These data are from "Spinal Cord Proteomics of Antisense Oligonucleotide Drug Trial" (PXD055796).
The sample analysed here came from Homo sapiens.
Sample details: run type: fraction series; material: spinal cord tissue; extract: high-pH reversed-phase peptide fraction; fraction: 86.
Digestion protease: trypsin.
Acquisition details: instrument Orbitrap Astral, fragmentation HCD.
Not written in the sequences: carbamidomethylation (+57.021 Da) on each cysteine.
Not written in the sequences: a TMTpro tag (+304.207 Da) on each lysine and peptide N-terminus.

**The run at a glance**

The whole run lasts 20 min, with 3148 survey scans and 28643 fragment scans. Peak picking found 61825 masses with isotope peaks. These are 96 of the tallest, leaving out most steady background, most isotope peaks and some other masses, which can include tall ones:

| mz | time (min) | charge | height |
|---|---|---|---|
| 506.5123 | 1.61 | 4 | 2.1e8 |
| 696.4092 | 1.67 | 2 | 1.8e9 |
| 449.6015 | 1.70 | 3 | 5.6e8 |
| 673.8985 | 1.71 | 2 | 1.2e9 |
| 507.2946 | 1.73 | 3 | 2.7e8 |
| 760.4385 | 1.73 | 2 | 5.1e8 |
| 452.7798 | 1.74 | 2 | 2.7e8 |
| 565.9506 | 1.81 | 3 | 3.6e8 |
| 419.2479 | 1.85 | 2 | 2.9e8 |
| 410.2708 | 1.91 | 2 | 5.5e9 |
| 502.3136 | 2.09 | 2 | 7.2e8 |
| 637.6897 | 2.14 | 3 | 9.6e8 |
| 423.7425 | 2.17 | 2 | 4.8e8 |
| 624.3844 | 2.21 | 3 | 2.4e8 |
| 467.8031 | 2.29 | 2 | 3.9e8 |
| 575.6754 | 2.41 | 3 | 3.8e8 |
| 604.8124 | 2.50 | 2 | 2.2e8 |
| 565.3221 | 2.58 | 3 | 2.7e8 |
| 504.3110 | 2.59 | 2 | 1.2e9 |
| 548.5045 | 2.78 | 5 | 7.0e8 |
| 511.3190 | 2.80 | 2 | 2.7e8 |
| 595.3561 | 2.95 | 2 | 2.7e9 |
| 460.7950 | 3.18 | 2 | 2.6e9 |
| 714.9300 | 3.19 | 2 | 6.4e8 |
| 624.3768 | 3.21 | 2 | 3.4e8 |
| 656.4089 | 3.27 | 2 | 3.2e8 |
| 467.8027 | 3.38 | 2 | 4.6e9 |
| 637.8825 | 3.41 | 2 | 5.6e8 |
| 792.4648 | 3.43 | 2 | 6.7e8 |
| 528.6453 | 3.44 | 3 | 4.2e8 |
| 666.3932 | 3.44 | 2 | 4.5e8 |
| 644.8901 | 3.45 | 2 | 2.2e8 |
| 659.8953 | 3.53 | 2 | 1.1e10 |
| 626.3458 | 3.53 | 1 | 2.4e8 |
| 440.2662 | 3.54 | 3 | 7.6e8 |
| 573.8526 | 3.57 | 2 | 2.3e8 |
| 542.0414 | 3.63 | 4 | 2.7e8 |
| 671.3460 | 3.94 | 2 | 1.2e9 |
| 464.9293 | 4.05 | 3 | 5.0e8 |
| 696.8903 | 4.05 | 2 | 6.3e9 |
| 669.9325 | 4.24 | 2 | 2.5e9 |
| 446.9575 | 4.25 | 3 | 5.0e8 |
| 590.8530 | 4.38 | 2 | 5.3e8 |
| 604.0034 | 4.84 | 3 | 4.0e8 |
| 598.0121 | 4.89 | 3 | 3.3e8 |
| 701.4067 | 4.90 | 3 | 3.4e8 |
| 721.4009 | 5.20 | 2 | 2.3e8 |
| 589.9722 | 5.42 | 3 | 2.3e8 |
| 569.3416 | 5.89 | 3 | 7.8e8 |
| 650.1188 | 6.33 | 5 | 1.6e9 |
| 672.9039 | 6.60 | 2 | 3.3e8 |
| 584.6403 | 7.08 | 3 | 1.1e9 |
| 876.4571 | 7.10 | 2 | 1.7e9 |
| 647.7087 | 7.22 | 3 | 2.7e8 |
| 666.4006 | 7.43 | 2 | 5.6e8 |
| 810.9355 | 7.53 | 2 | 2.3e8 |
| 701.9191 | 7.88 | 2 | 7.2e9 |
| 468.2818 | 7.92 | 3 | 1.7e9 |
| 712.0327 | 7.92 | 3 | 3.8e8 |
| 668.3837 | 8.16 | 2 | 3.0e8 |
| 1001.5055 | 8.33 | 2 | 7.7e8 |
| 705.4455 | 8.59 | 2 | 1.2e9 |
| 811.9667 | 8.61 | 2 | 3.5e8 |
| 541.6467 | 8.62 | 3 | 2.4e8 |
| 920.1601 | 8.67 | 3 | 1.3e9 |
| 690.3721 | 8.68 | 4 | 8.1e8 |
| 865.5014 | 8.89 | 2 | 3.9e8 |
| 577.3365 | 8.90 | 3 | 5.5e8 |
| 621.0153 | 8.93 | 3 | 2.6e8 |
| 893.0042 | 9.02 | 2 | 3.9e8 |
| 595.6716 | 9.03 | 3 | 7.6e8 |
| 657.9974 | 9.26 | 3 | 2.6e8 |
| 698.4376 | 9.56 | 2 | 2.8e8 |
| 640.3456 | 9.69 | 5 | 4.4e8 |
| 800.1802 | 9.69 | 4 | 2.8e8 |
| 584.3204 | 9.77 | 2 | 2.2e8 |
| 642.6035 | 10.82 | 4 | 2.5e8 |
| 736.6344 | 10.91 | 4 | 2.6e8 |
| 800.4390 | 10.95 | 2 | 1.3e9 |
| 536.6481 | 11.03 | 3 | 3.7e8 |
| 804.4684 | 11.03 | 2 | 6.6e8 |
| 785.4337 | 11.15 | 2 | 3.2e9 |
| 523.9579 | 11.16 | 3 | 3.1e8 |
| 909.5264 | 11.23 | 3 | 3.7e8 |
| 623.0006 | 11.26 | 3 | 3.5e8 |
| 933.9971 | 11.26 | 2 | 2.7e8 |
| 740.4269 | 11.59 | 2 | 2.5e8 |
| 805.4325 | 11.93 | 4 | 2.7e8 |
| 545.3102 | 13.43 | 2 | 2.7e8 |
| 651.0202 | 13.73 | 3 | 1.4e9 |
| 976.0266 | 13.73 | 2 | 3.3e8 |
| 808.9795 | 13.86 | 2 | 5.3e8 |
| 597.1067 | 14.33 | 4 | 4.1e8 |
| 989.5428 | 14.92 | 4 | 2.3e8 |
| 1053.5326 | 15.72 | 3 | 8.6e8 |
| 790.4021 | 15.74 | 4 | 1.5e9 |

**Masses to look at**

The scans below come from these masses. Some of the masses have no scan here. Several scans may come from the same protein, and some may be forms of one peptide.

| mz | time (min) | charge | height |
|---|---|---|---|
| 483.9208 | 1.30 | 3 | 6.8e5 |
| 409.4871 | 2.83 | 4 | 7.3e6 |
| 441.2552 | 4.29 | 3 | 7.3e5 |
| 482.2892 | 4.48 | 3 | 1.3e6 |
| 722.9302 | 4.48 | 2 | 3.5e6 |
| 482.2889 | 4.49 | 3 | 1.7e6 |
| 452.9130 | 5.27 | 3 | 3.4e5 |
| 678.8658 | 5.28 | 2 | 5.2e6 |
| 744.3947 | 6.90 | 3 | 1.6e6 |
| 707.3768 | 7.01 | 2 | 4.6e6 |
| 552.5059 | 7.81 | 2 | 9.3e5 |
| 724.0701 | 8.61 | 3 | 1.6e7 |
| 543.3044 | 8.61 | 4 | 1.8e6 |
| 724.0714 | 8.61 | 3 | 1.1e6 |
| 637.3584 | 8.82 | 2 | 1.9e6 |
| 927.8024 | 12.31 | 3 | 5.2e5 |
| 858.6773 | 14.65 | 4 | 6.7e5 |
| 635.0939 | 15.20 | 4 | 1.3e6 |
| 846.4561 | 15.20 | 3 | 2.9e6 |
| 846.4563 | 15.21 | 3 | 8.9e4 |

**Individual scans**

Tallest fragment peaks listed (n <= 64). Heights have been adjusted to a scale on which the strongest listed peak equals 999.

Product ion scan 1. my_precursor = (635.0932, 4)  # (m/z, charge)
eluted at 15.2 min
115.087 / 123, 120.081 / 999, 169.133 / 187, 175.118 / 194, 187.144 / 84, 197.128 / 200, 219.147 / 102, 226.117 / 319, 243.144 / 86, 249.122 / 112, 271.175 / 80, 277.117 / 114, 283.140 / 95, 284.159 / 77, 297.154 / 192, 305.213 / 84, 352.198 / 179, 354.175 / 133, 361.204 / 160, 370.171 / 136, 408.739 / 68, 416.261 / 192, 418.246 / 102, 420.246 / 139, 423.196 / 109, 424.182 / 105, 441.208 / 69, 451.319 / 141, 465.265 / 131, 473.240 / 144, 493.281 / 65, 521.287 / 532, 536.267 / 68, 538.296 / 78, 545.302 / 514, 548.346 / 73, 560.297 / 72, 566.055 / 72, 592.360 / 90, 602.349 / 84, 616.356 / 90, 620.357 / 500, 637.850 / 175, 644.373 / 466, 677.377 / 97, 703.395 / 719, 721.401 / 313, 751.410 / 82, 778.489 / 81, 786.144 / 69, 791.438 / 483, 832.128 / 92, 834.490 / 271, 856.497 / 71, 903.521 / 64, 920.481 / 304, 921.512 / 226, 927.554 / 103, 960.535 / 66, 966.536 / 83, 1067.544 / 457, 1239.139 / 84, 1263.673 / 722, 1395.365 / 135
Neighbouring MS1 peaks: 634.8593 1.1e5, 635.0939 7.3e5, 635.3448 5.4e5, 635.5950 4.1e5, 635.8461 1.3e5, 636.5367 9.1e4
Candidate: DTVTISGPQAPVFEFVEQLR
How sure: 99%
Source protein: Fatty acid synthase (FASN, P49327)
Identified fragments:
115.087 / 123 = none, 120.081 / 999 = immonium F, 169.133 / 187 = int. PV-28, 175.118 / 194 = y1, 187.144 / 84 = none, 197.128 / 200 = int. PV, 219.147 / 102 = none, 226.117 / 319 = int. PQ, 243.144 / 86 = none, 249.122 / 112 = int. FE-28, 271.175 / 80 = y2-17, 277.117 / 114 = int. FE, 283.140 / 95 = int. GPQ, 284.159 / 77 = none, 297.154 / 192 = int. PQA, 305.213 / 84 = whole tag, 352.198 / 179 = none, 354.175 / 133 = int. GPQA, 361.204 / 160 = none, 370.171 / 136 = int. SGPQ, 408.739 / 68 = none, 416.261 / 192 = y3, 418.246 / 102 = none, 420.246 / 139 = b1, 423.196 / 109 = none, 424.182 / 105 = none, 441.208 / 69 = none, 451.319 / 141 = none, 465.265 / 131 = none, 473.240 / 144 = int. PVFE, 493.281 / 65 = none, 521.287 / 532 = b2, 536.267 / 68 = none, 538.296 / 78 = none, 545.302 / 514 = y4, 548.346 / 73 = none, 560.297 / 72 = none, 566.055 / 72 = none, 592.360 / 90 = a3, 602.349 / 84 = b3-18, 616.356 / 90 = none, 620.357 / 500 = b3, 637.850 / 175 = none, 644.373 / 466 = y5, 677.377 / 97 = none, 703.395 / 719 = b4-18, 721.401 / 313 = b4, 751.410 / 82 = none, 778.489 / 81 = none, 786.144 / 69 = none, 791.438 / 483 = y6, 832.128 / 92 = none, 834.490 / 271 = b5, 856.497 / 71 = none, 903.521 / 64 = none, 920.481 / 304 = y7, 921.512 / 226 = b6, 927.554 / 103 = none, 960.535 / 66 = b7-18, 966.536 / 83 = none, 1067.544 / 457 = y8, 1239.139 / 84 = none, 1263.673 / 722 = y10, 1395.365 / 135 = none

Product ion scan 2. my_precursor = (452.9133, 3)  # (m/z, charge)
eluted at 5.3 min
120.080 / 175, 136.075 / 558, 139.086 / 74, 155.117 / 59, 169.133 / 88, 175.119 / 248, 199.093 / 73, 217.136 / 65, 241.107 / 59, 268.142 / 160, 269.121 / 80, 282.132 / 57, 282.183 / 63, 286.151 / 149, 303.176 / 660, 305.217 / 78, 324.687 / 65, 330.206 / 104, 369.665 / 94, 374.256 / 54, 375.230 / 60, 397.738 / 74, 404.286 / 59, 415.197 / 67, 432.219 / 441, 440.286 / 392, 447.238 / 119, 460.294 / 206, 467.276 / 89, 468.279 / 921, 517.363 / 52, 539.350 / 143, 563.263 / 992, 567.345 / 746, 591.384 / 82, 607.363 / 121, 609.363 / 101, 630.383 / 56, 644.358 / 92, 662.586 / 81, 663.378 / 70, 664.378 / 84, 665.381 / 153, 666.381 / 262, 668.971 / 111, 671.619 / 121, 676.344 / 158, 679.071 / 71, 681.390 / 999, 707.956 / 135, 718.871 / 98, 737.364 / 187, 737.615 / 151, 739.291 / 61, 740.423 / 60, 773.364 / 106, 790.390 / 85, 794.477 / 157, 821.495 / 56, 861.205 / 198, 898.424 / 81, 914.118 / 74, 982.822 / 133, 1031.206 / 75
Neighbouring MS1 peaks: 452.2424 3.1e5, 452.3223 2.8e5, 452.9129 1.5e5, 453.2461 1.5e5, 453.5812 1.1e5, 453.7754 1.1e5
Candidate: YVNLMEQR
How sure: 99%
Source protein: 1-phosphatidylinositol 4,5-bisphosphate phosphodiesterase beta-1 (PLCB1, Q9NQ66)
Identified fragments:
120.080 / 175 = none, 136.075 / 558 = immonium Y, 139.086 / 74 = none, 155.117 / 59 = none, 169.133 / 88 = none, 175.119 / 248 = y1, 199.093 / 73 = none, 217.136 / 65 = none, 241.107 / 59 = none, 268.142 / 160 = none, 269.121 / 80 = none, 282.132 / 57 = y4^2, 282.183 / 63 = none, 286.151 / 149 = y2-17, 303.176 / 660 = y2, 305.217 / 78 = whole tag, 324.687 / 65 = none, 330.206 / 104 = none, 369.665 / 94 = none, 374.256 / 54 = none, 375.230 / 60 = none, 397.738 / 74 = none, 404.286 / 59 = none, 415.197 / 67 = y3-17, 432.219 / 441 = y3, 440.286 / 392 = a1, 447.238 / 119 = parent-17^3, 460.294 / 206 = none, 467.276 / 89 = none, 468.279 / 921 = b1, 517.363 / 52 = none, 539.350 / 143 = a2, 563.263 / 992 = y4, 567.345 / 746 = b2, 591.384 / 82 = none, 607.363 / 121 = none, 609.363 / 101 = none, 630.383 / 56 = none, 644.358 / 92 = none, 662.586 / 81 = none, 663.378 / 70 = b3-18, 664.378 / 84 = none, 665.381 / 153 = none, 666.381 / 262 = none, 668.971 / 111 = none, 671.619 / 121 = none, 676.344 / 158 = y5, 679.071 / 71 = none, 681.390 / 999 = b3, 707.956 / 135 = none, 718.871 / 98 = none, 737.364 / 187 = none, 737.615 / 151 = none, 739.291 / 61 = none, 740.423 / 60 = none, 773.364 / 106 = y6-17, 790.390 / 85 = y6, 794.477 / 157 = b4, 821.495 / 56 = none, 861.205 / 198 = none, 898.424 / 81 = none, 914.118 / 74 = none, 982.822 / 133 = none, 1031.206 / 75 = none

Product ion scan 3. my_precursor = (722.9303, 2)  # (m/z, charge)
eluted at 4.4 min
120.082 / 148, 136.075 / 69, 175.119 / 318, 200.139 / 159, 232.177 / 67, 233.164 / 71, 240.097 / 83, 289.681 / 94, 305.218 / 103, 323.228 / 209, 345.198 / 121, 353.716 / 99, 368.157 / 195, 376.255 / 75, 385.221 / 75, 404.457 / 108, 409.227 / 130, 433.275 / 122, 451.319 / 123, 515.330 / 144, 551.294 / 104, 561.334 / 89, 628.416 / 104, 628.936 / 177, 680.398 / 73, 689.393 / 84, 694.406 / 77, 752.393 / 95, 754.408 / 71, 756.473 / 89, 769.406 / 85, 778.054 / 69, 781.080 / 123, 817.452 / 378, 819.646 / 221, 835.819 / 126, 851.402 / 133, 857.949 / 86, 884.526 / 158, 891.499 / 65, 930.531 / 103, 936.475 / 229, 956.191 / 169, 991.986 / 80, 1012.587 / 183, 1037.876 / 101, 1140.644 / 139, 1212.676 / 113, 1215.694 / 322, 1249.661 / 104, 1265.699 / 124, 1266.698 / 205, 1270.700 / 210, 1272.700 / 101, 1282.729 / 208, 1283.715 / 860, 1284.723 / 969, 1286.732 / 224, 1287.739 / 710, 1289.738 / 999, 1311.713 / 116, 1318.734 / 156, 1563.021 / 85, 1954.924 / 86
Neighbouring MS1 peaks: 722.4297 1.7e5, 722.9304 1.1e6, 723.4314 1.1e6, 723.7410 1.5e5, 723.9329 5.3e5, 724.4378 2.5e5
Candidate: QQQQLLNLR
How sure: 99%
Source protein: 1-phosphatidylinositol 4,5-bisphosphate phosphodiesterase beta-1 (PLCB1, Q9NQ66)
Identified fragments:
120.082 / 148 = none, 136.075 / 69 = none, 175.119 / 318 = y1, 200.139 / 159 = none, 232.177 / 67 = none, 233.164 / 71 = none, 240.097 / 83 = none, 289.681 / 94 = none, 305.218 / 103 = none, 323.228 / 209 = none, 345.198 / 121 = none, 353.716 / 99 = none, 368.157 / 195 = none, 376.255 / 75 = none, 385.221 / 75 = y3-17, 404.457 / 108 = none, 409.227 / 130 = none, 433.275 / 122 = b1, 451.319 / 123 = none, 515.330 / 144 = y4, 551.294 / 104 = none, 561.334 / 89 = b2, 628.416 / 104 = y5, 628.936 / 177 = none, 680.398 / 73 = none, 689.393 / 84 = b3, 694.406 / 77 = none, 752.393 / 95 = none, 754.408 / 71 = none, 756.473 / 89 = y6, 769.406 / 85 = none, 778.054 / 69 = none, 781.080 / 123 = none, 817.452 / 378 = b4, 819.646 / 221 = none, 835.819 / 126 = none, 851.402 / 133 = none, 857.949 / 86 = none, 884.526 / 158 = y7, 891.499 / 65 = none, 930.531 / 103 = b5, 936.475 / 229 = none, 956.191 / 169 = none, 991.986 / 80 = none, 1012.587 / 183 = y8, 1037.876 / 101 = none, 1140.644 / 139 = b7-17, 1212.676 / 113 = none, 1215.694 / 322 = none, 1249.661 / 104 = none, 1265.699 / 124 = none, 1266.698 / 205 = none, 1270.700 / 210 = none, 1272.700 / 101 = none, 1282.729 / 208 = none, 1283.715 / 860 = none, 1284.723 / 969 = none, 1286.732 / 224 = none, 1287.739 / 710 = none, 1289.738 / 999 = none, 1311.713 / 116 = none, 1318.734 / 156 = none, 1563.021 / 85 = none, 1954.924 / 86 = none

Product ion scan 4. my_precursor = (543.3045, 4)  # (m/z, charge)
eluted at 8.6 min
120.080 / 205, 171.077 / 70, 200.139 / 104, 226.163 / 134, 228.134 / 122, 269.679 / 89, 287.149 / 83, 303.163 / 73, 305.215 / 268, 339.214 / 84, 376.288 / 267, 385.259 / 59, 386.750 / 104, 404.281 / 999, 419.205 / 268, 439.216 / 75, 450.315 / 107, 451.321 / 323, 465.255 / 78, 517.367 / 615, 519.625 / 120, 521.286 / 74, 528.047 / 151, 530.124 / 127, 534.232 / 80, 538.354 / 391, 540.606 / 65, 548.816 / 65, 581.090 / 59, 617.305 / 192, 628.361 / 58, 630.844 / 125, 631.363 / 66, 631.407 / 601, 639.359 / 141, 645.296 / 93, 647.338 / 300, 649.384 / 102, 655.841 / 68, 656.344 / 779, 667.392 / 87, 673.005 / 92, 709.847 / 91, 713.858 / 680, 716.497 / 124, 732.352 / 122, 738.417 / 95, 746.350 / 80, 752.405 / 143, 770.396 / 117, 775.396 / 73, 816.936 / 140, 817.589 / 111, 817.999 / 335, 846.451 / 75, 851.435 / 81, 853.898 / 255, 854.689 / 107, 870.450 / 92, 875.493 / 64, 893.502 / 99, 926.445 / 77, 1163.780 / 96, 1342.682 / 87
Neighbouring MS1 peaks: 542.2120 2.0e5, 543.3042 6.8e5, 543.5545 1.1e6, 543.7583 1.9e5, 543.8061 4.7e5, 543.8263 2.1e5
Candidate: VINIDFRDPEESK
How sure: 99%
Source protein: Prolyl endopeptidase (PREP, P48147)
Identified fragments:
120.080 / 205 = immonium F, 171.077 / 70 = none, 200.139 / 104 = int. IN-28, 226.163 / 134 = y1^2, 228.134 / 122 = int. IN, 269.679 / 89 = y2^2, 287.149 / 83 = none, 303.163 / 73 = none, 305.215 / 268 = whole tag, 339.214 / 84 = none, 376.288 / 267 = a1, 385.259 / 59 = none, 386.750 / 104 = none, 404.281 / 999 = b1, 419.205 / 268 = int. DFR, 439.216 / 75 = none, 450.315 / 107 = none, 451.321 / 323 = y1, 465.255 / 78 = none, 517.367 / 615 = b2, 519.625 / 120 = none, 521.286 / 74 = none, 528.047 / 151 = none, 530.124 / 127 = none, 534.232 / 80 = int. DFRD, 538.354 / 391 = y2, 540.606 / 65 = none, 548.816 / 65 = none, 581.090 / 59 = none, 617.305 / 192 = none, 628.361 / 58 = none, 630.844 / 125 = b8-17^2, 631.363 / 66 = none, 631.407 / 601 = b3, 639.359 / 141 = b8^2, 645.296 / 93 = none, 647.338 / 300 = y8-18^2, 649.384 / 102 = y3-18, 655.841 / 68 = none, 656.344 / 779 = y8^2, 667.392 / 87 = y3, 673.005 / 92 = none, 709.847 / 91 = none, 713.858 / 680 = y9^2, 716.497 / 124 = none, 732.352 / 122 = none, 738.417 / 95 = none, 746.350 / 80 = none, 752.405 / 143 = b10^2, 770.396 / 117 = y10^2, 775.396 / 73 = none, 816.936 / 140 = b11^2, 817.589 / 111 = none, 817.999 / 335 = none, 846.451 / 75 = none, 851.435 / 81 = b12-18^2, 853.898 / 255 = none, 854.689 / 107 = none, 870.450 / 92 = none, 875.493 / 64 = none, 893.502 / 99 = none, 926.445 / 77 = none, 1163.780 / 96 = none, 1342.682 / 87 = none

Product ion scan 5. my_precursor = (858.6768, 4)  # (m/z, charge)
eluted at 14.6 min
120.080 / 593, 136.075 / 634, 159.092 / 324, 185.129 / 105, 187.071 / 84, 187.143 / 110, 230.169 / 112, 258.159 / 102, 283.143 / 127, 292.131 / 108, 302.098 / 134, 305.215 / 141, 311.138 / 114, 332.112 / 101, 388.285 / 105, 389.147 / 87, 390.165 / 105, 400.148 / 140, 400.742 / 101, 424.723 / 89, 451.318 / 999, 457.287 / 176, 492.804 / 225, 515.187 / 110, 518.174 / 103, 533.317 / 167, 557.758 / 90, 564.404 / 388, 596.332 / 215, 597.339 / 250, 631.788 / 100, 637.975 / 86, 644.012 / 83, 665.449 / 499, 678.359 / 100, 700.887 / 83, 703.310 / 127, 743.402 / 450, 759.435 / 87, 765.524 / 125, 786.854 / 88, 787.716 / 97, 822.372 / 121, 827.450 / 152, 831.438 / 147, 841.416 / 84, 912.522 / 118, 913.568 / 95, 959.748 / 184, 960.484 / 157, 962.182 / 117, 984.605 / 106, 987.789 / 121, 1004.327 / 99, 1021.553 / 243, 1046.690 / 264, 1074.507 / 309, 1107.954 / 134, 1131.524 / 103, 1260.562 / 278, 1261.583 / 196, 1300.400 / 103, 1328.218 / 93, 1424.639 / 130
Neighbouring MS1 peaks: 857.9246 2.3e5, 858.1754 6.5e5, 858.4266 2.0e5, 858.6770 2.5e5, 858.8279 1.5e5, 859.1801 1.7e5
Candidate: GYAFSEDGEYFAYGLSASGSDWVTIK at M+3
How sure: 90%
Source protein: Prolyl endopeptidase (PREP, P48147)
Identified fragments:
120.080 / 593 = immonium F, 136.075 / 634 = immonium Y, 159.092 / 324 = immonium W, 185.129 / 105 = none, 187.071 / 84 = int. GE, 187.143 / 110 = none, 230.169 / 112 = none, 258.159 / 102 = none, 283.143 / 127 = int. YF-28, 292.131 / 108 = none, 302.098 / 134 = int. EDG, 305.215 / 141 = whole tag, 311.138 / 114 = int. YF, 332.112 / 101 = none, 388.285 / 105 = none, 389.147 / 87 = int. SDW, 390.165 / 105 = none, 400.148 / 140 = none, 400.742 / 101 = none, 424.723 / 89 = none, 451.318 / 999 = y1, 457.287 / 176 = none, 492.804 / 225 = none, 515.187 / 110 = none, 518.174 / 103 = none, 533.317 / 167 = y6^2, 557.758 / 90 = none, 564.404 / 388 = y2, 596.332 / 215 = b3, 597.339 / 250 = b3 iso1, 631.788 / 100 = none, 637.975 / 86 = none, 644.012 / 83 = none, 665.449 / 499 = y3, 678.359 / 100 = none, 700.887 / 83 = none, 703.310 / 127 = none, 743.402 / 450 = b4, 759.435 / 87 = none, 765.524 / 125 = none, 786.854 / 88 = none, 787.716 / 97 = none, 822.372 / 121 = none, 827.450 / 152 = none, 831.438 / 147 = none, 841.416 / 84 = none, 912.522 / 118 = none, 913.568 / 95 = none, 959.748 / 184 = none, 960.484 / 157 = none, 962.182 / 117 = none, 984.605 / 106 = none, 987.789 / 121 = none, 1004.327 / 99 = none, 1021.553 / 243 = none, 1046.690 / 264 = none, 1074.507 / 309 = b7, 1107.954 / 134 = none, 1131.524 / 103 = b8, 1260.562 / 278 = b9, 1261.583 / 196 = none, 1300.400 / 103 = none, 1328.218 / 93 = none, 1424.639 / 130 = none

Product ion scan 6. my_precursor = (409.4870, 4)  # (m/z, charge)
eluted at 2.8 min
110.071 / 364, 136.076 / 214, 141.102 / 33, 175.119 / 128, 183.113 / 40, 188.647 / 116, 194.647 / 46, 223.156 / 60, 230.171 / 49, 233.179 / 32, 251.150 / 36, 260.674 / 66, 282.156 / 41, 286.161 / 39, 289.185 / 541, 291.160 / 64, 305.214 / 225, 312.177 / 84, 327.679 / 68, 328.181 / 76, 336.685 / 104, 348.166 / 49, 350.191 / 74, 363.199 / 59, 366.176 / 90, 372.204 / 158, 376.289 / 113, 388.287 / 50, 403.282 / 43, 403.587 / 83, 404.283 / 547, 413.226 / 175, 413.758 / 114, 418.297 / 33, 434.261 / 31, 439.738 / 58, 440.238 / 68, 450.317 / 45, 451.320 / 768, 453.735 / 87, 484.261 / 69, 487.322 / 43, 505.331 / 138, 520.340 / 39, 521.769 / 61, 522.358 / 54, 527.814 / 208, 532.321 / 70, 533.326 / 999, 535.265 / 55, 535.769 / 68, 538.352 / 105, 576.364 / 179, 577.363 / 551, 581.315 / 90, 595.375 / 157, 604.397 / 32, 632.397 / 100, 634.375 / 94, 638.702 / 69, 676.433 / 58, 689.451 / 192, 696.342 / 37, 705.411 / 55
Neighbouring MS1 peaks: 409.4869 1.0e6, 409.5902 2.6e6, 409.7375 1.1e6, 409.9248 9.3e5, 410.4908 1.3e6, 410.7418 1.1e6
Candidate: VTAIHIDPATHR
How sure: 99%
Source protein: Fatty acid synthase (FASN, P49327)
Identified fragments:
110.071 / 364 = immonium H, 136.076 / 214 = none, 141.102 / 33 = none, 175.119 / 128 = y1, 183.113 / 40 = none, 188.647 / 116 = none, 194.647 / 46 = none, 223.156 / 60 = none, 230.171 / 49 = none, 233.179 / 32 = none, 251.150 / 36 = none, 260.674 / 66 = none, 282.156 / 41 = y5-18^2, 286.161 / 39 = none, 289.185 / 541 = none, 291.160 / 64 = y5^2, 305.214 / 225 = whole tag, 312.177 / 84 = y2, 327.679 / 68 = none, 328.181 / 76 = none, 336.685 / 104 = none, 348.166 / 49 = none, 350.191 / 74 = none, 363.199 / 59 = none, 366.176 / 90 = int. HID, 372.204 / 158 = none, 376.289 / 113 = a1, 388.287 / 50 = none, 403.282 / 43 = none, 403.587 / 83 = none, 404.283 / 547 = b1, 413.226 / 175 = y3, 413.758 / 114 = b5^2, 418.297 / 33 = none, 434.261 / 31 = none, 439.738 / 58 = none, 440.238 / 68 = none, 450.317 / 45 = none, 451.320 / 768 = none, 453.735 / 87 = none, 484.261 / 69 = y4, 487.322 / 43 = b2-18, 505.331 / 138 = b2, 520.340 / 39 = none, 521.769 / 61 = y9-17^2, 522.358 / 54 = none, 527.814 / 208 = b7^2, 532.321 / 70 = none, 533.326 / 999 = none, 535.265 / 55 = none, 535.769 / 68 = none, 538.352 / 105 = none, 576.364 / 179 = b3, 577.363 / 551 = none, 581.315 / 90 = y5, 595.375 / 157 = none, 604.397 / 32 = none, 632.397 / 100 = none, 634.375 / 94 = none, 638.702 / 69 = none, 676.433 / 58 = none, 689.451 / 192 = b4, 696.342 / 37 = y6, 705.411 / 55 = none

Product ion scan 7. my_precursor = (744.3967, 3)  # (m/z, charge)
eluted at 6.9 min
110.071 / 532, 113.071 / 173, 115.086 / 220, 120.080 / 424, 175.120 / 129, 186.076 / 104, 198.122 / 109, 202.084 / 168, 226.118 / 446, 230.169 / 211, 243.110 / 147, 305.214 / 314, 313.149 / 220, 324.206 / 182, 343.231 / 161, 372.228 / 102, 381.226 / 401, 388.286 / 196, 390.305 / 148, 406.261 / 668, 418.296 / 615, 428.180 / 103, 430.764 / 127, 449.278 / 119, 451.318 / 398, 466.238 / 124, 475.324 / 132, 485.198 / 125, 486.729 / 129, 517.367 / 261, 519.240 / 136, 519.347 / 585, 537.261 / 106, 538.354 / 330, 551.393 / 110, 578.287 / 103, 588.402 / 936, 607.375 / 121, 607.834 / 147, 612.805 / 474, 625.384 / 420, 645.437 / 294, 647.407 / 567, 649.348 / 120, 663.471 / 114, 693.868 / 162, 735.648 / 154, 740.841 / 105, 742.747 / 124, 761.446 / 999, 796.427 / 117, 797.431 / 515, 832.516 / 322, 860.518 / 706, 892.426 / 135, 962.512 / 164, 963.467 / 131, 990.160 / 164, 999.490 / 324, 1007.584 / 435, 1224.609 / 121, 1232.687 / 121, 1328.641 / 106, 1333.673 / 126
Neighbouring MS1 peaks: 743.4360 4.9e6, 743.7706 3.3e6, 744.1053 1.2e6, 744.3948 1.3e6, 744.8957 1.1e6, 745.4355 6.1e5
Candidate: TIQNVFPQSDGDSSK
How sure: 99%
Source protein: Heat shock 70 kDa protein 4L (HSPA4L, O95757)
Identified fragments:
110.071 / 532 = none, 113.071 / 173 = none, 115.086 / 220 = none, 120.080 / 424 = immonium F, 175.120 / 129 = none, 186.076 / 104 = none, 198.122 / 109 = int. PQ-28, 202.084 / 168 = none, 226.118 / 446 = int. PQ, 230.169 / 211 = none, 243.110 / 147 = int. QN, 305.214 / 314 = whole tag, 313.149 / 220 = int. PQS, 324.206 / 182 = none, 343.231 / 161 = none, 372.228 / 102 = none, 381.226 / 401 = none, 388.286 / 196 = none, 390.305 / 148 = none, 406.261 / 668 = b1, 418.296 / 615 = none, 428.180 / 103 = int. PQSD, 430.764 / 127 = none, 449.278 / 119 = none, 451.318 / 398 = y1, 466.238 / 124 = none, 475.324 / 132 = none, 485.198 / 125 = int. PQSDG, 486.729 / 129 = none, 517.367 / 261 = none, 519.240 / 136 = none, 519.347 / 585 = b2, 537.261 / 106 = none, 538.354 / 330 = y2, 551.393 / 110 = none, 578.287 / 103 = none, 588.402 / 936 = none, 607.375 / 121 = y3-18, 607.834 / 147 = none, 612.805 / 474 = y9^2, 625.384 / 420 = y3, 645.437 / 294 = none, 647.407 / 567 = b3, 649.348 / 120 = none, 663.471 / 114 = none, 693.868 / 162 = none, 735.648 / 154 = none, 740.841 / 105 = none, 742.747 / 124 = none, 761.446 / 999 = b4, 796.427 / 117 = none, 797.431 / 515 = y5, 832.516 / 322 = a5, 860.518 / 706 = b5, 892.426 / 135 = none, 962.512 / 164 = none, 963.467 / 131 = none, 990.160 / 164 = none, 999.490 / 324 = y7, 1007.584 / 435 = b6, 1224.609 / 121 = y9, 1232.687 / 121 = b8, 1328.641 / 106 = none, 1333.673 / 126 = none

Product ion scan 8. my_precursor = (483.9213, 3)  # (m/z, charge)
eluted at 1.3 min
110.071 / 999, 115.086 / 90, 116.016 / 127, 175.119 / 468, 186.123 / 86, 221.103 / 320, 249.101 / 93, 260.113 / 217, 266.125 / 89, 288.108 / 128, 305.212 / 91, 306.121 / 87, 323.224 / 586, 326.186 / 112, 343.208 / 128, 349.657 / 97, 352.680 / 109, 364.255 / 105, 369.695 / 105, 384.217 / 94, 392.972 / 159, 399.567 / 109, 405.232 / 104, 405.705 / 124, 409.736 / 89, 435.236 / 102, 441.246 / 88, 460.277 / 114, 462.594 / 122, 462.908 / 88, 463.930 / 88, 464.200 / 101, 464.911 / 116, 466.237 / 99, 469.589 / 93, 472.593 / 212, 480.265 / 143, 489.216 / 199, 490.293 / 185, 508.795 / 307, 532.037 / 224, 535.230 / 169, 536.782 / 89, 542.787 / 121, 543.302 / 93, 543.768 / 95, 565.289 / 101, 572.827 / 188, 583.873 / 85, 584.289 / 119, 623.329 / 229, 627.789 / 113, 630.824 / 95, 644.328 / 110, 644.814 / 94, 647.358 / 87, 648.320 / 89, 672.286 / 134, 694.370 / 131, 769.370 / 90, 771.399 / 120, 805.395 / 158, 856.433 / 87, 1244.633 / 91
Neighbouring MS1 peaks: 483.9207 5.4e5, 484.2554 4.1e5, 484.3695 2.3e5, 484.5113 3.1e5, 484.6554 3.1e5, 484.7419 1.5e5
Candidate: none found

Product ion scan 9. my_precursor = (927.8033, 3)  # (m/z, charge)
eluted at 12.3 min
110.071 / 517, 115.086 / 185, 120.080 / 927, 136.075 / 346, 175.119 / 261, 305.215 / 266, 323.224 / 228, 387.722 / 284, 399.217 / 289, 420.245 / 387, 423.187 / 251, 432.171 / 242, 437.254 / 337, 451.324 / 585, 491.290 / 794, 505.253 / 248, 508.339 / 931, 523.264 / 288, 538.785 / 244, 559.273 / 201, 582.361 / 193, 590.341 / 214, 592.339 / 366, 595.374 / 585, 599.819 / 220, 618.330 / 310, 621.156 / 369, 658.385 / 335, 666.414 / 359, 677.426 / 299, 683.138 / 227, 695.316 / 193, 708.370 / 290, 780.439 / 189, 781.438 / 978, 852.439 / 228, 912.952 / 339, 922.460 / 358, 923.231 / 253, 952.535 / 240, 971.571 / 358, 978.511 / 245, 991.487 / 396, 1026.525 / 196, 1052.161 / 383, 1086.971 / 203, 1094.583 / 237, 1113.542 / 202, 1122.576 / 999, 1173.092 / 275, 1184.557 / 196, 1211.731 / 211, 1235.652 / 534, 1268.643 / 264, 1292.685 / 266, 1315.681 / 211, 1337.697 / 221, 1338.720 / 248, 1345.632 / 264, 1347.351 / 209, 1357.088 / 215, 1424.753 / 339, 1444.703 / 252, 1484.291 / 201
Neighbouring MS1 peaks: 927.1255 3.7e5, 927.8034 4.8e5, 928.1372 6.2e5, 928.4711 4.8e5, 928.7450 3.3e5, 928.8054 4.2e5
Candidate: WTSQDSLLGMEFSGRDASGK at M+1
How sure: 90%
Source protein: Fatty acid synthase (FASN, P49327)
Identified fragments:
110.071 / 517 = none, 115.086 / 185 = none, 120.080 / 927 = immonium F, 136.075 / 346 = none, 175.119 / 261 = none, 305.215 / 266 = whole tag, 323.224 / 228 = none, 387.722 / 284 = none, 399.217 / 289 = none, 420.245 / 387 = none, 423.187 / 251 = none, 432.171 / 242 = int. TSQD, 437.254 / 337 = none, 451.324 / 585 = y1, 491.290 / 794 = b1, 505.253 / 248 = none, 508.339 / 931 = y2, 523.264 / 288 = none, 538.785 / 244 = none, 559.273 / 201 = none, 582.361 / 193 = none, 590.341 / 214 = none, 592.339 / 366 = b2, 595.374 / 585 = y3, 599.819 / 220 = none, 618.330 / 310 = none, 621.156 / 369 = none, 658.385 / 335 = none, 666.414 / 359 = y4, 677.426 / 299 = none, 683.138 / 227 = none, 695.316 / 193 = none, 708.370 / 290 = none, 780.439 / 189 = none, 781.438 / 978 = y5, 852.439 / 228 = none, 912.952 / 339 = none, 922.460 / 358 = b5, 923.231 / 253 = none, 952.535 / 240 = none, 971.571 / 358 = none, 978.511 / 245 = y16-18^2, 991.487 / 396 = b6-18, 1026.525 / 196 = none, 1052.161 / 383 = none, 1086.971 / 203 = none, 1094.583 / 237 = a7, 1113.542 / 202 = none, 1122.576 / 999 = b7, 1173.092 / 275 = none, 1184.557 / 196 = none, 1211.731 / 211 = none, 1235.652 / 534 = b8, 1268.643 / 264 = none, 1292.685 / 266 = b9, 1315.681 / 211 = none, 1337.697 / 221 = none, 1338.720 / 248 = none, 1345.632 / 264 = none, 1347.351 / 209 = none, 1357.088 / 215 = none, 1424.753 / 339 = none, 1444.703 / 252 = none, 1484.291 / 201 = none

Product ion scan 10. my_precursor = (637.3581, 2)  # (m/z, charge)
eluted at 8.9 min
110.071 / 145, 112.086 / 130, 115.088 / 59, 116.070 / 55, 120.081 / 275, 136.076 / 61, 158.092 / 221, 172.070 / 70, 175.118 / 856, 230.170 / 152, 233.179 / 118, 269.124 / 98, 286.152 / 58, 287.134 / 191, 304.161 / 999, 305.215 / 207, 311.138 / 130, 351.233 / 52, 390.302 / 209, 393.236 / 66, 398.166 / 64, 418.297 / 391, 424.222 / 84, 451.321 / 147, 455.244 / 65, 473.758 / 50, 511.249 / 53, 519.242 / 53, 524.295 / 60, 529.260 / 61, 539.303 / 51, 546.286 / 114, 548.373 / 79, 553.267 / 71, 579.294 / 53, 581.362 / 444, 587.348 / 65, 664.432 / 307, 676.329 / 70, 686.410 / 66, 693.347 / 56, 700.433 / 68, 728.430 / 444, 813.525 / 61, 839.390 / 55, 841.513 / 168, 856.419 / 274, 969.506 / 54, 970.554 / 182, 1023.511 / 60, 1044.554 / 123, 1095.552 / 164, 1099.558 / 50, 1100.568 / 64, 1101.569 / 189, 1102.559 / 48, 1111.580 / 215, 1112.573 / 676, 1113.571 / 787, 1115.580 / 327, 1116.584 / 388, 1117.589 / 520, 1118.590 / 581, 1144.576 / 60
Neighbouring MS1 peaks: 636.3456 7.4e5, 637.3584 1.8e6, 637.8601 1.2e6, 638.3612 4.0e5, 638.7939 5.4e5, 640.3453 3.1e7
Candidate: IYFLEER
How sure: 98%
Source protein: CDK5 regulatory subunit-associated protein 2 (CDK5RAP2, Q96SN8) (or a close relative)
Identified fragments:
110.071 / 145 = none, 112.086 / 130 = immonium R-17, 115.088 / 59 = none, 116.070 / 55 = none, 120.081 / 275 = immonium F, 136.076 / 61 = immonium Y, 158.092 / 221 = y1-17, 172.070 / 70 = none, 175.118 / 856 = y1, 230.170 / 152 = none, 233.179 / 118 = none, 269.124 / 98 = none, 286.152 / 58 = y2-18, 287.134 / 191 = y2-17, 304.161 / 999 = y2, 305.215 / 207 = whole tag, 311.138 / 130 = int. YF, 351.233 / 52 = none, 390.302 / 209 = a1, 393.236 / 66 = none, 398.166 / 64 = none, 418.297 / 391 = b1, 424.222 / 84 = int. YFL, 451.321 / 147 = none, 455.244 / 65 = none, 473.758 / 50 = none, 511.249 / 53 = none, 519.242 / 53 = int. FLEE, 524.295 / 60 = none, 529.260 / 61 = y4-17, 539.303 / 51 = none, 546.286 / 114 = y4, 548.373 / 79 = none, 553.267 / 71 = int. YFLE, 579.294 / 53 = none, 581.362 / 444 = b2, 587.348 / 65 = none, 664.432 / 307 = none, 676.329 / 70 = y5-17, 686.410 / 66 = none, 693.347 / 56 = none, 700.433 / 68 = a3, 728.430 / 444 = b3, 813.525 / 61 = none, 839.390 / 55 = y6-17, 841.513 / 168 = b4, 856.419 / 274 = y6, 969.506 / 54 = none, 970.554 / 182 = b5, 1023.511 / 60 = none, 1044.554 / 123 = none, 1095.552 / 164 = none, 1099.558 / 50 = none, 1100.568 / 64 = none, 1101.569 / 189 = none, 1102.559 / 48 = none, 1111.580 / 215 = none, 1112.573 / 676 = none, 1113.571 / 787 = none, 1115.580 / 327 = none, 1116.584 / 388 = none, 1117.589 / 520 = none, 1118.590 / 581 = none, 1144.576 / 60 = none

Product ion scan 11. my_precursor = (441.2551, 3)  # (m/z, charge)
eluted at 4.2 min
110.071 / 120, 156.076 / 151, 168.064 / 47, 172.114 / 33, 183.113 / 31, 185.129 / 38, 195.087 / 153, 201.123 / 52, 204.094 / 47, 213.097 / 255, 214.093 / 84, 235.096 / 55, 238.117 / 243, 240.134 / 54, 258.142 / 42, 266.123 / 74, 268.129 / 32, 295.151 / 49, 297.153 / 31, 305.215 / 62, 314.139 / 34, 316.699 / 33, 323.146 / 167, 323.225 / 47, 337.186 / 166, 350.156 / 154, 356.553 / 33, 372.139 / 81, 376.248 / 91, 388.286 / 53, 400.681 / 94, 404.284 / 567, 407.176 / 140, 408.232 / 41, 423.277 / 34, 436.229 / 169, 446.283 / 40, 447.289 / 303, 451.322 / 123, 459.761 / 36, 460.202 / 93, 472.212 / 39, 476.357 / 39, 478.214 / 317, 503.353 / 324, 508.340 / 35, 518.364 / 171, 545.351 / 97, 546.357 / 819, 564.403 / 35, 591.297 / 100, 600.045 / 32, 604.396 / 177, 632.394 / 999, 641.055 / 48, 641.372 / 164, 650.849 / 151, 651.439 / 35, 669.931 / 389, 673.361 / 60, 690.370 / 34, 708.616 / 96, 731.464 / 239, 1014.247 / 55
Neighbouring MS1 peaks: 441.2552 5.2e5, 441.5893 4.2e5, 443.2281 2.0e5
Candidate: VVEVLAGHGH
How sure: 99%
Source protein: Fatty acid synthase (FASN, P49327)
Identified fragments:
110.071 / 120 = immonium H, 156.076 / 151 = y1, 168.064 / 47 = none, 172.114 / 33 = none, 183.113 / 31 = none, 185.129 / 38 = int. LA, 195.087 / 153 = y2-18, 201.123 / 52 = none, 204.094 / 47 = y4^2, 213.097 / 255 = y2, 214.093 / 84 = none, 235.096 / 55 = none, 238.117 / 243 = none, 240.134 / 54 = none, 258.142 / 42 = none, 266.123 / 74 = int. AGH, 268.129 / 32 = none, 295.151 / 49 = none, 297.153 / 31 = none, 305.215 / 62 = whole tag, 314.139 / 34 = none, 316.699 / 33 = none, 323.146 / 167 = int. AGHG, 323.225 / 47 = none, 337.186 / 166 = none, 350.156 / 154 = y3, 356.553 / 33 = none, 372.139 / 81 = none, 376.248 / 91 = none, 388.286 / 53 = none, 400.681 / 94 = none, 404.284 / 567 = b1, 407.176 / 140 = y4, 408.232 / 41 = none, 423.277 / 34 = none, 436.229 / 169 = none, 446.283 / 40 = none, 447.289 / 303 = none, 451.322 / 123 = none, 459.761 / 36 = none, 460.202 / 93 = none, 472.212 / 39 = none, 476.357 / 39 = none, 478.214 / 317 = y5, 503.353 / 324 = b2, 508.340 / 35 = none, 518.364 / 171 = none, 545.351 / 97 = none, 546.357 / 819 = none, 564.403 / 35 = none, 591.297 / 100 = y6, 600.045 / 32 = none, 604.396 / 177 = a3, 632.394 / 999 = b3, 641.055 / 48 = none, 641.372 / 164 = none, 650.849 / 151 = none, 651.439 / 35 = none, 669.931 / 389 = none, 673.361 / 60 = none, 690.370 / 34 = y7, 708.616 / 96 = none, 731.464 / 239 = b4, 1014.247 / 55 = none

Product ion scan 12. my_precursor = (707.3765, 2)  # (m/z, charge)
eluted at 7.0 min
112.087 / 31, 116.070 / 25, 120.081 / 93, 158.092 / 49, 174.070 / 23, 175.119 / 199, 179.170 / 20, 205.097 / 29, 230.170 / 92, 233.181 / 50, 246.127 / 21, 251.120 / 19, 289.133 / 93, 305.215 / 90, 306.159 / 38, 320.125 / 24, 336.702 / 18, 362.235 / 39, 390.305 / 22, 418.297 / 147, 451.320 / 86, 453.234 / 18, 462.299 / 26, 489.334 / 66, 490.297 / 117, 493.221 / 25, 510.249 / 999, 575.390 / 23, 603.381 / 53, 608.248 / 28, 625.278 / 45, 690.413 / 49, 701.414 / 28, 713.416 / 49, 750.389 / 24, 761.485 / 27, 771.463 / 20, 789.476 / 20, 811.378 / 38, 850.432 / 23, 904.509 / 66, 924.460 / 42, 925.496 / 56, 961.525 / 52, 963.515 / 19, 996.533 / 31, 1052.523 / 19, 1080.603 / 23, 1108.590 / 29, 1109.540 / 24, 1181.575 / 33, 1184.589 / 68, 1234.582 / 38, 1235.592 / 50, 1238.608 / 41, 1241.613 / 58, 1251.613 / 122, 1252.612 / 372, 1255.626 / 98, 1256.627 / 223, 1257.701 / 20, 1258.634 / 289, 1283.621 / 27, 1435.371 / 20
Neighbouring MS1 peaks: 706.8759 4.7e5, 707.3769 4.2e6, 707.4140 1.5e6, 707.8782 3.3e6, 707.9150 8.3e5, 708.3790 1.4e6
Candidate: GQISVDGFMR
How sure: 99%
Source protein: 1-phosphatidylinositol 4,5-bisphosphate phosphodiesterase beta-1 (PLCB1, Q9NQ66)
Identified fragments:
112.087 / 31 = immonium R-17, 116.070 / 25 = none, 120.081 / 93 = immonium F, 158.092 / 49 = y1-17, 174.070 / 23 = none, 175.119 / 199 = y1, 179.170 / 20 = none, 205.097 / 29 = int. GF, 230.170 / 92 = none, 233.181 / 50 = none, 246.127 / 21 = none, 251.120 / 19 = none, 289.133 / 93 = y2-17, 305.215 / 90 = whole tag, 306.159 / 38 = y2, 320.125 / 24 = int. DGF, 336.702 / 18 = none, 362.235 / 39 = b1, 390.305 / 22 = none, 418.297 / 147 = none, 451.320 / 86 = none, 453.234 / 18 = y3, 462.299 / 26 = a2, 489.334 / 66 = none, 490.297 / 117 = b2, 493.221 / 25 = y4-17, 510.249 / 999 = y4, 575.390 / 23 = a3, 603.381 / 53 = b3, 608.248 / 28 = y5-17, 625.278 / 45 = y5, 690.413 / 49 = b4, 701.414 / 28 = none, 713.416 / 49 = none, 750.389 / 24 = none, 761.485 / 27 = a5, 771.463 / 20 = b5-18, 789.476 / 20 = b5, 811.378 / 38 = y7, 850.432 / 23 = none, 904.509 / 66 = b6, 924.460 / 42 = y8, 925.496 / 56 = none, 961.525 / 52 = b7, 963.515 / 19 = none, 996.533 / 31 = none, 1052.523 / 19 = y9, 1080.603 / 23 = a8, 1108.590 / 29 = b8, 1109.540 / 24 = none, 1181.575 / 33 = none, 1184.589 / 68 = none, 1234.582 / 38 = none, 1235.592 / 50 = none, 1238.608 / 41 = none, 1241.613 / 58 = none, 1251.613 / 122 = none, 1252.612 / 372 = none, 1255.626 / 98 = none, 1256.627 / 223 = none, 1257.701 / 20 = none, 1258.634 / 289 = none, 1283.621 / 27 = none, 1435.371 / 20 = none

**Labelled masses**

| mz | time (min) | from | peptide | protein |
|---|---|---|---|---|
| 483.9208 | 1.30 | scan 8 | not assigned | - |
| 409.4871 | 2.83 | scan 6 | VTAIHIDPATHR | FASN |
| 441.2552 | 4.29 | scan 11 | VVEVLAGHGH | FASN |
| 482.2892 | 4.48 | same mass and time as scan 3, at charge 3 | QQQQLLNLR | PLCB1 |
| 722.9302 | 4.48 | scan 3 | QQQQLLNLR | PLCB1 |
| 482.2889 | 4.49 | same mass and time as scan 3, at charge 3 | QQQQLLNLR | PLCB1 |
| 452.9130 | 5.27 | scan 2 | YVNLMEQR | PLCB1 |
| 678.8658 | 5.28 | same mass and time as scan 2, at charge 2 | YVNLMEQR | PLCB1 |
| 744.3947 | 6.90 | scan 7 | TIQNVFPQSDGDSSK | HSPA4L |
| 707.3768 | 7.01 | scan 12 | GQISVDGFMR | PLCB1 |
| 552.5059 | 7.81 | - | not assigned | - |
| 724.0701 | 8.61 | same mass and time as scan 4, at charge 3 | VINIDFRDPEESK | PREP |
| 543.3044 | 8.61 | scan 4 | VINIDFRDPEESK | PREP |
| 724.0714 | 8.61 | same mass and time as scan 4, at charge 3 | VINIDFRDPEESK | PREP |
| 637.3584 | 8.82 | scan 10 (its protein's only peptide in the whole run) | IYFLEER | CDK5RAP2 (or a close relative) (rests on one peptide) |
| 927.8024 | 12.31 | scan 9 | WTSQDSLLGMEFSGRDASGK at M+1 | FASN |
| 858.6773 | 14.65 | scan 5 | GYAFSEDGEYFAYGLSASGSDWVTIK at M+3 | PREP |
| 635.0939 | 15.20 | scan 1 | DTVTISGPQAPVFEFVEQLR | FASN |
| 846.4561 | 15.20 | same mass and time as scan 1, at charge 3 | DTVTISGPQAPVFEFVEQLR | FASN |
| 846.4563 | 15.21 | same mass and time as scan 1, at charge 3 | DTVTISGPQAPVFEFVEQLR | FASN |

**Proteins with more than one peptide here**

- Scans 1, 6, 9 and 11: 4 peptides of Fatty acid synthase (FASN, P49327). These scans cover residues 647-666, 1052-1063, 1242-1251 and 1592-1611 of its 2511 residues.
- Scans 2, 3 and 12: 3 peptides of 1-phosphatidylinositol 4,5-bisphosphate phosphodiesterase beta-1 (PLCB1, Q9NQ66). These scans cover residues 288-297, 816-823 and 1012-1020 of its 1216 residues.
- Scans 4 and 5: 2 peptides of Prolyl endopeptidase (PREP, P48147). These scans cover residues 129-154 and 313-325 of its 710 residues.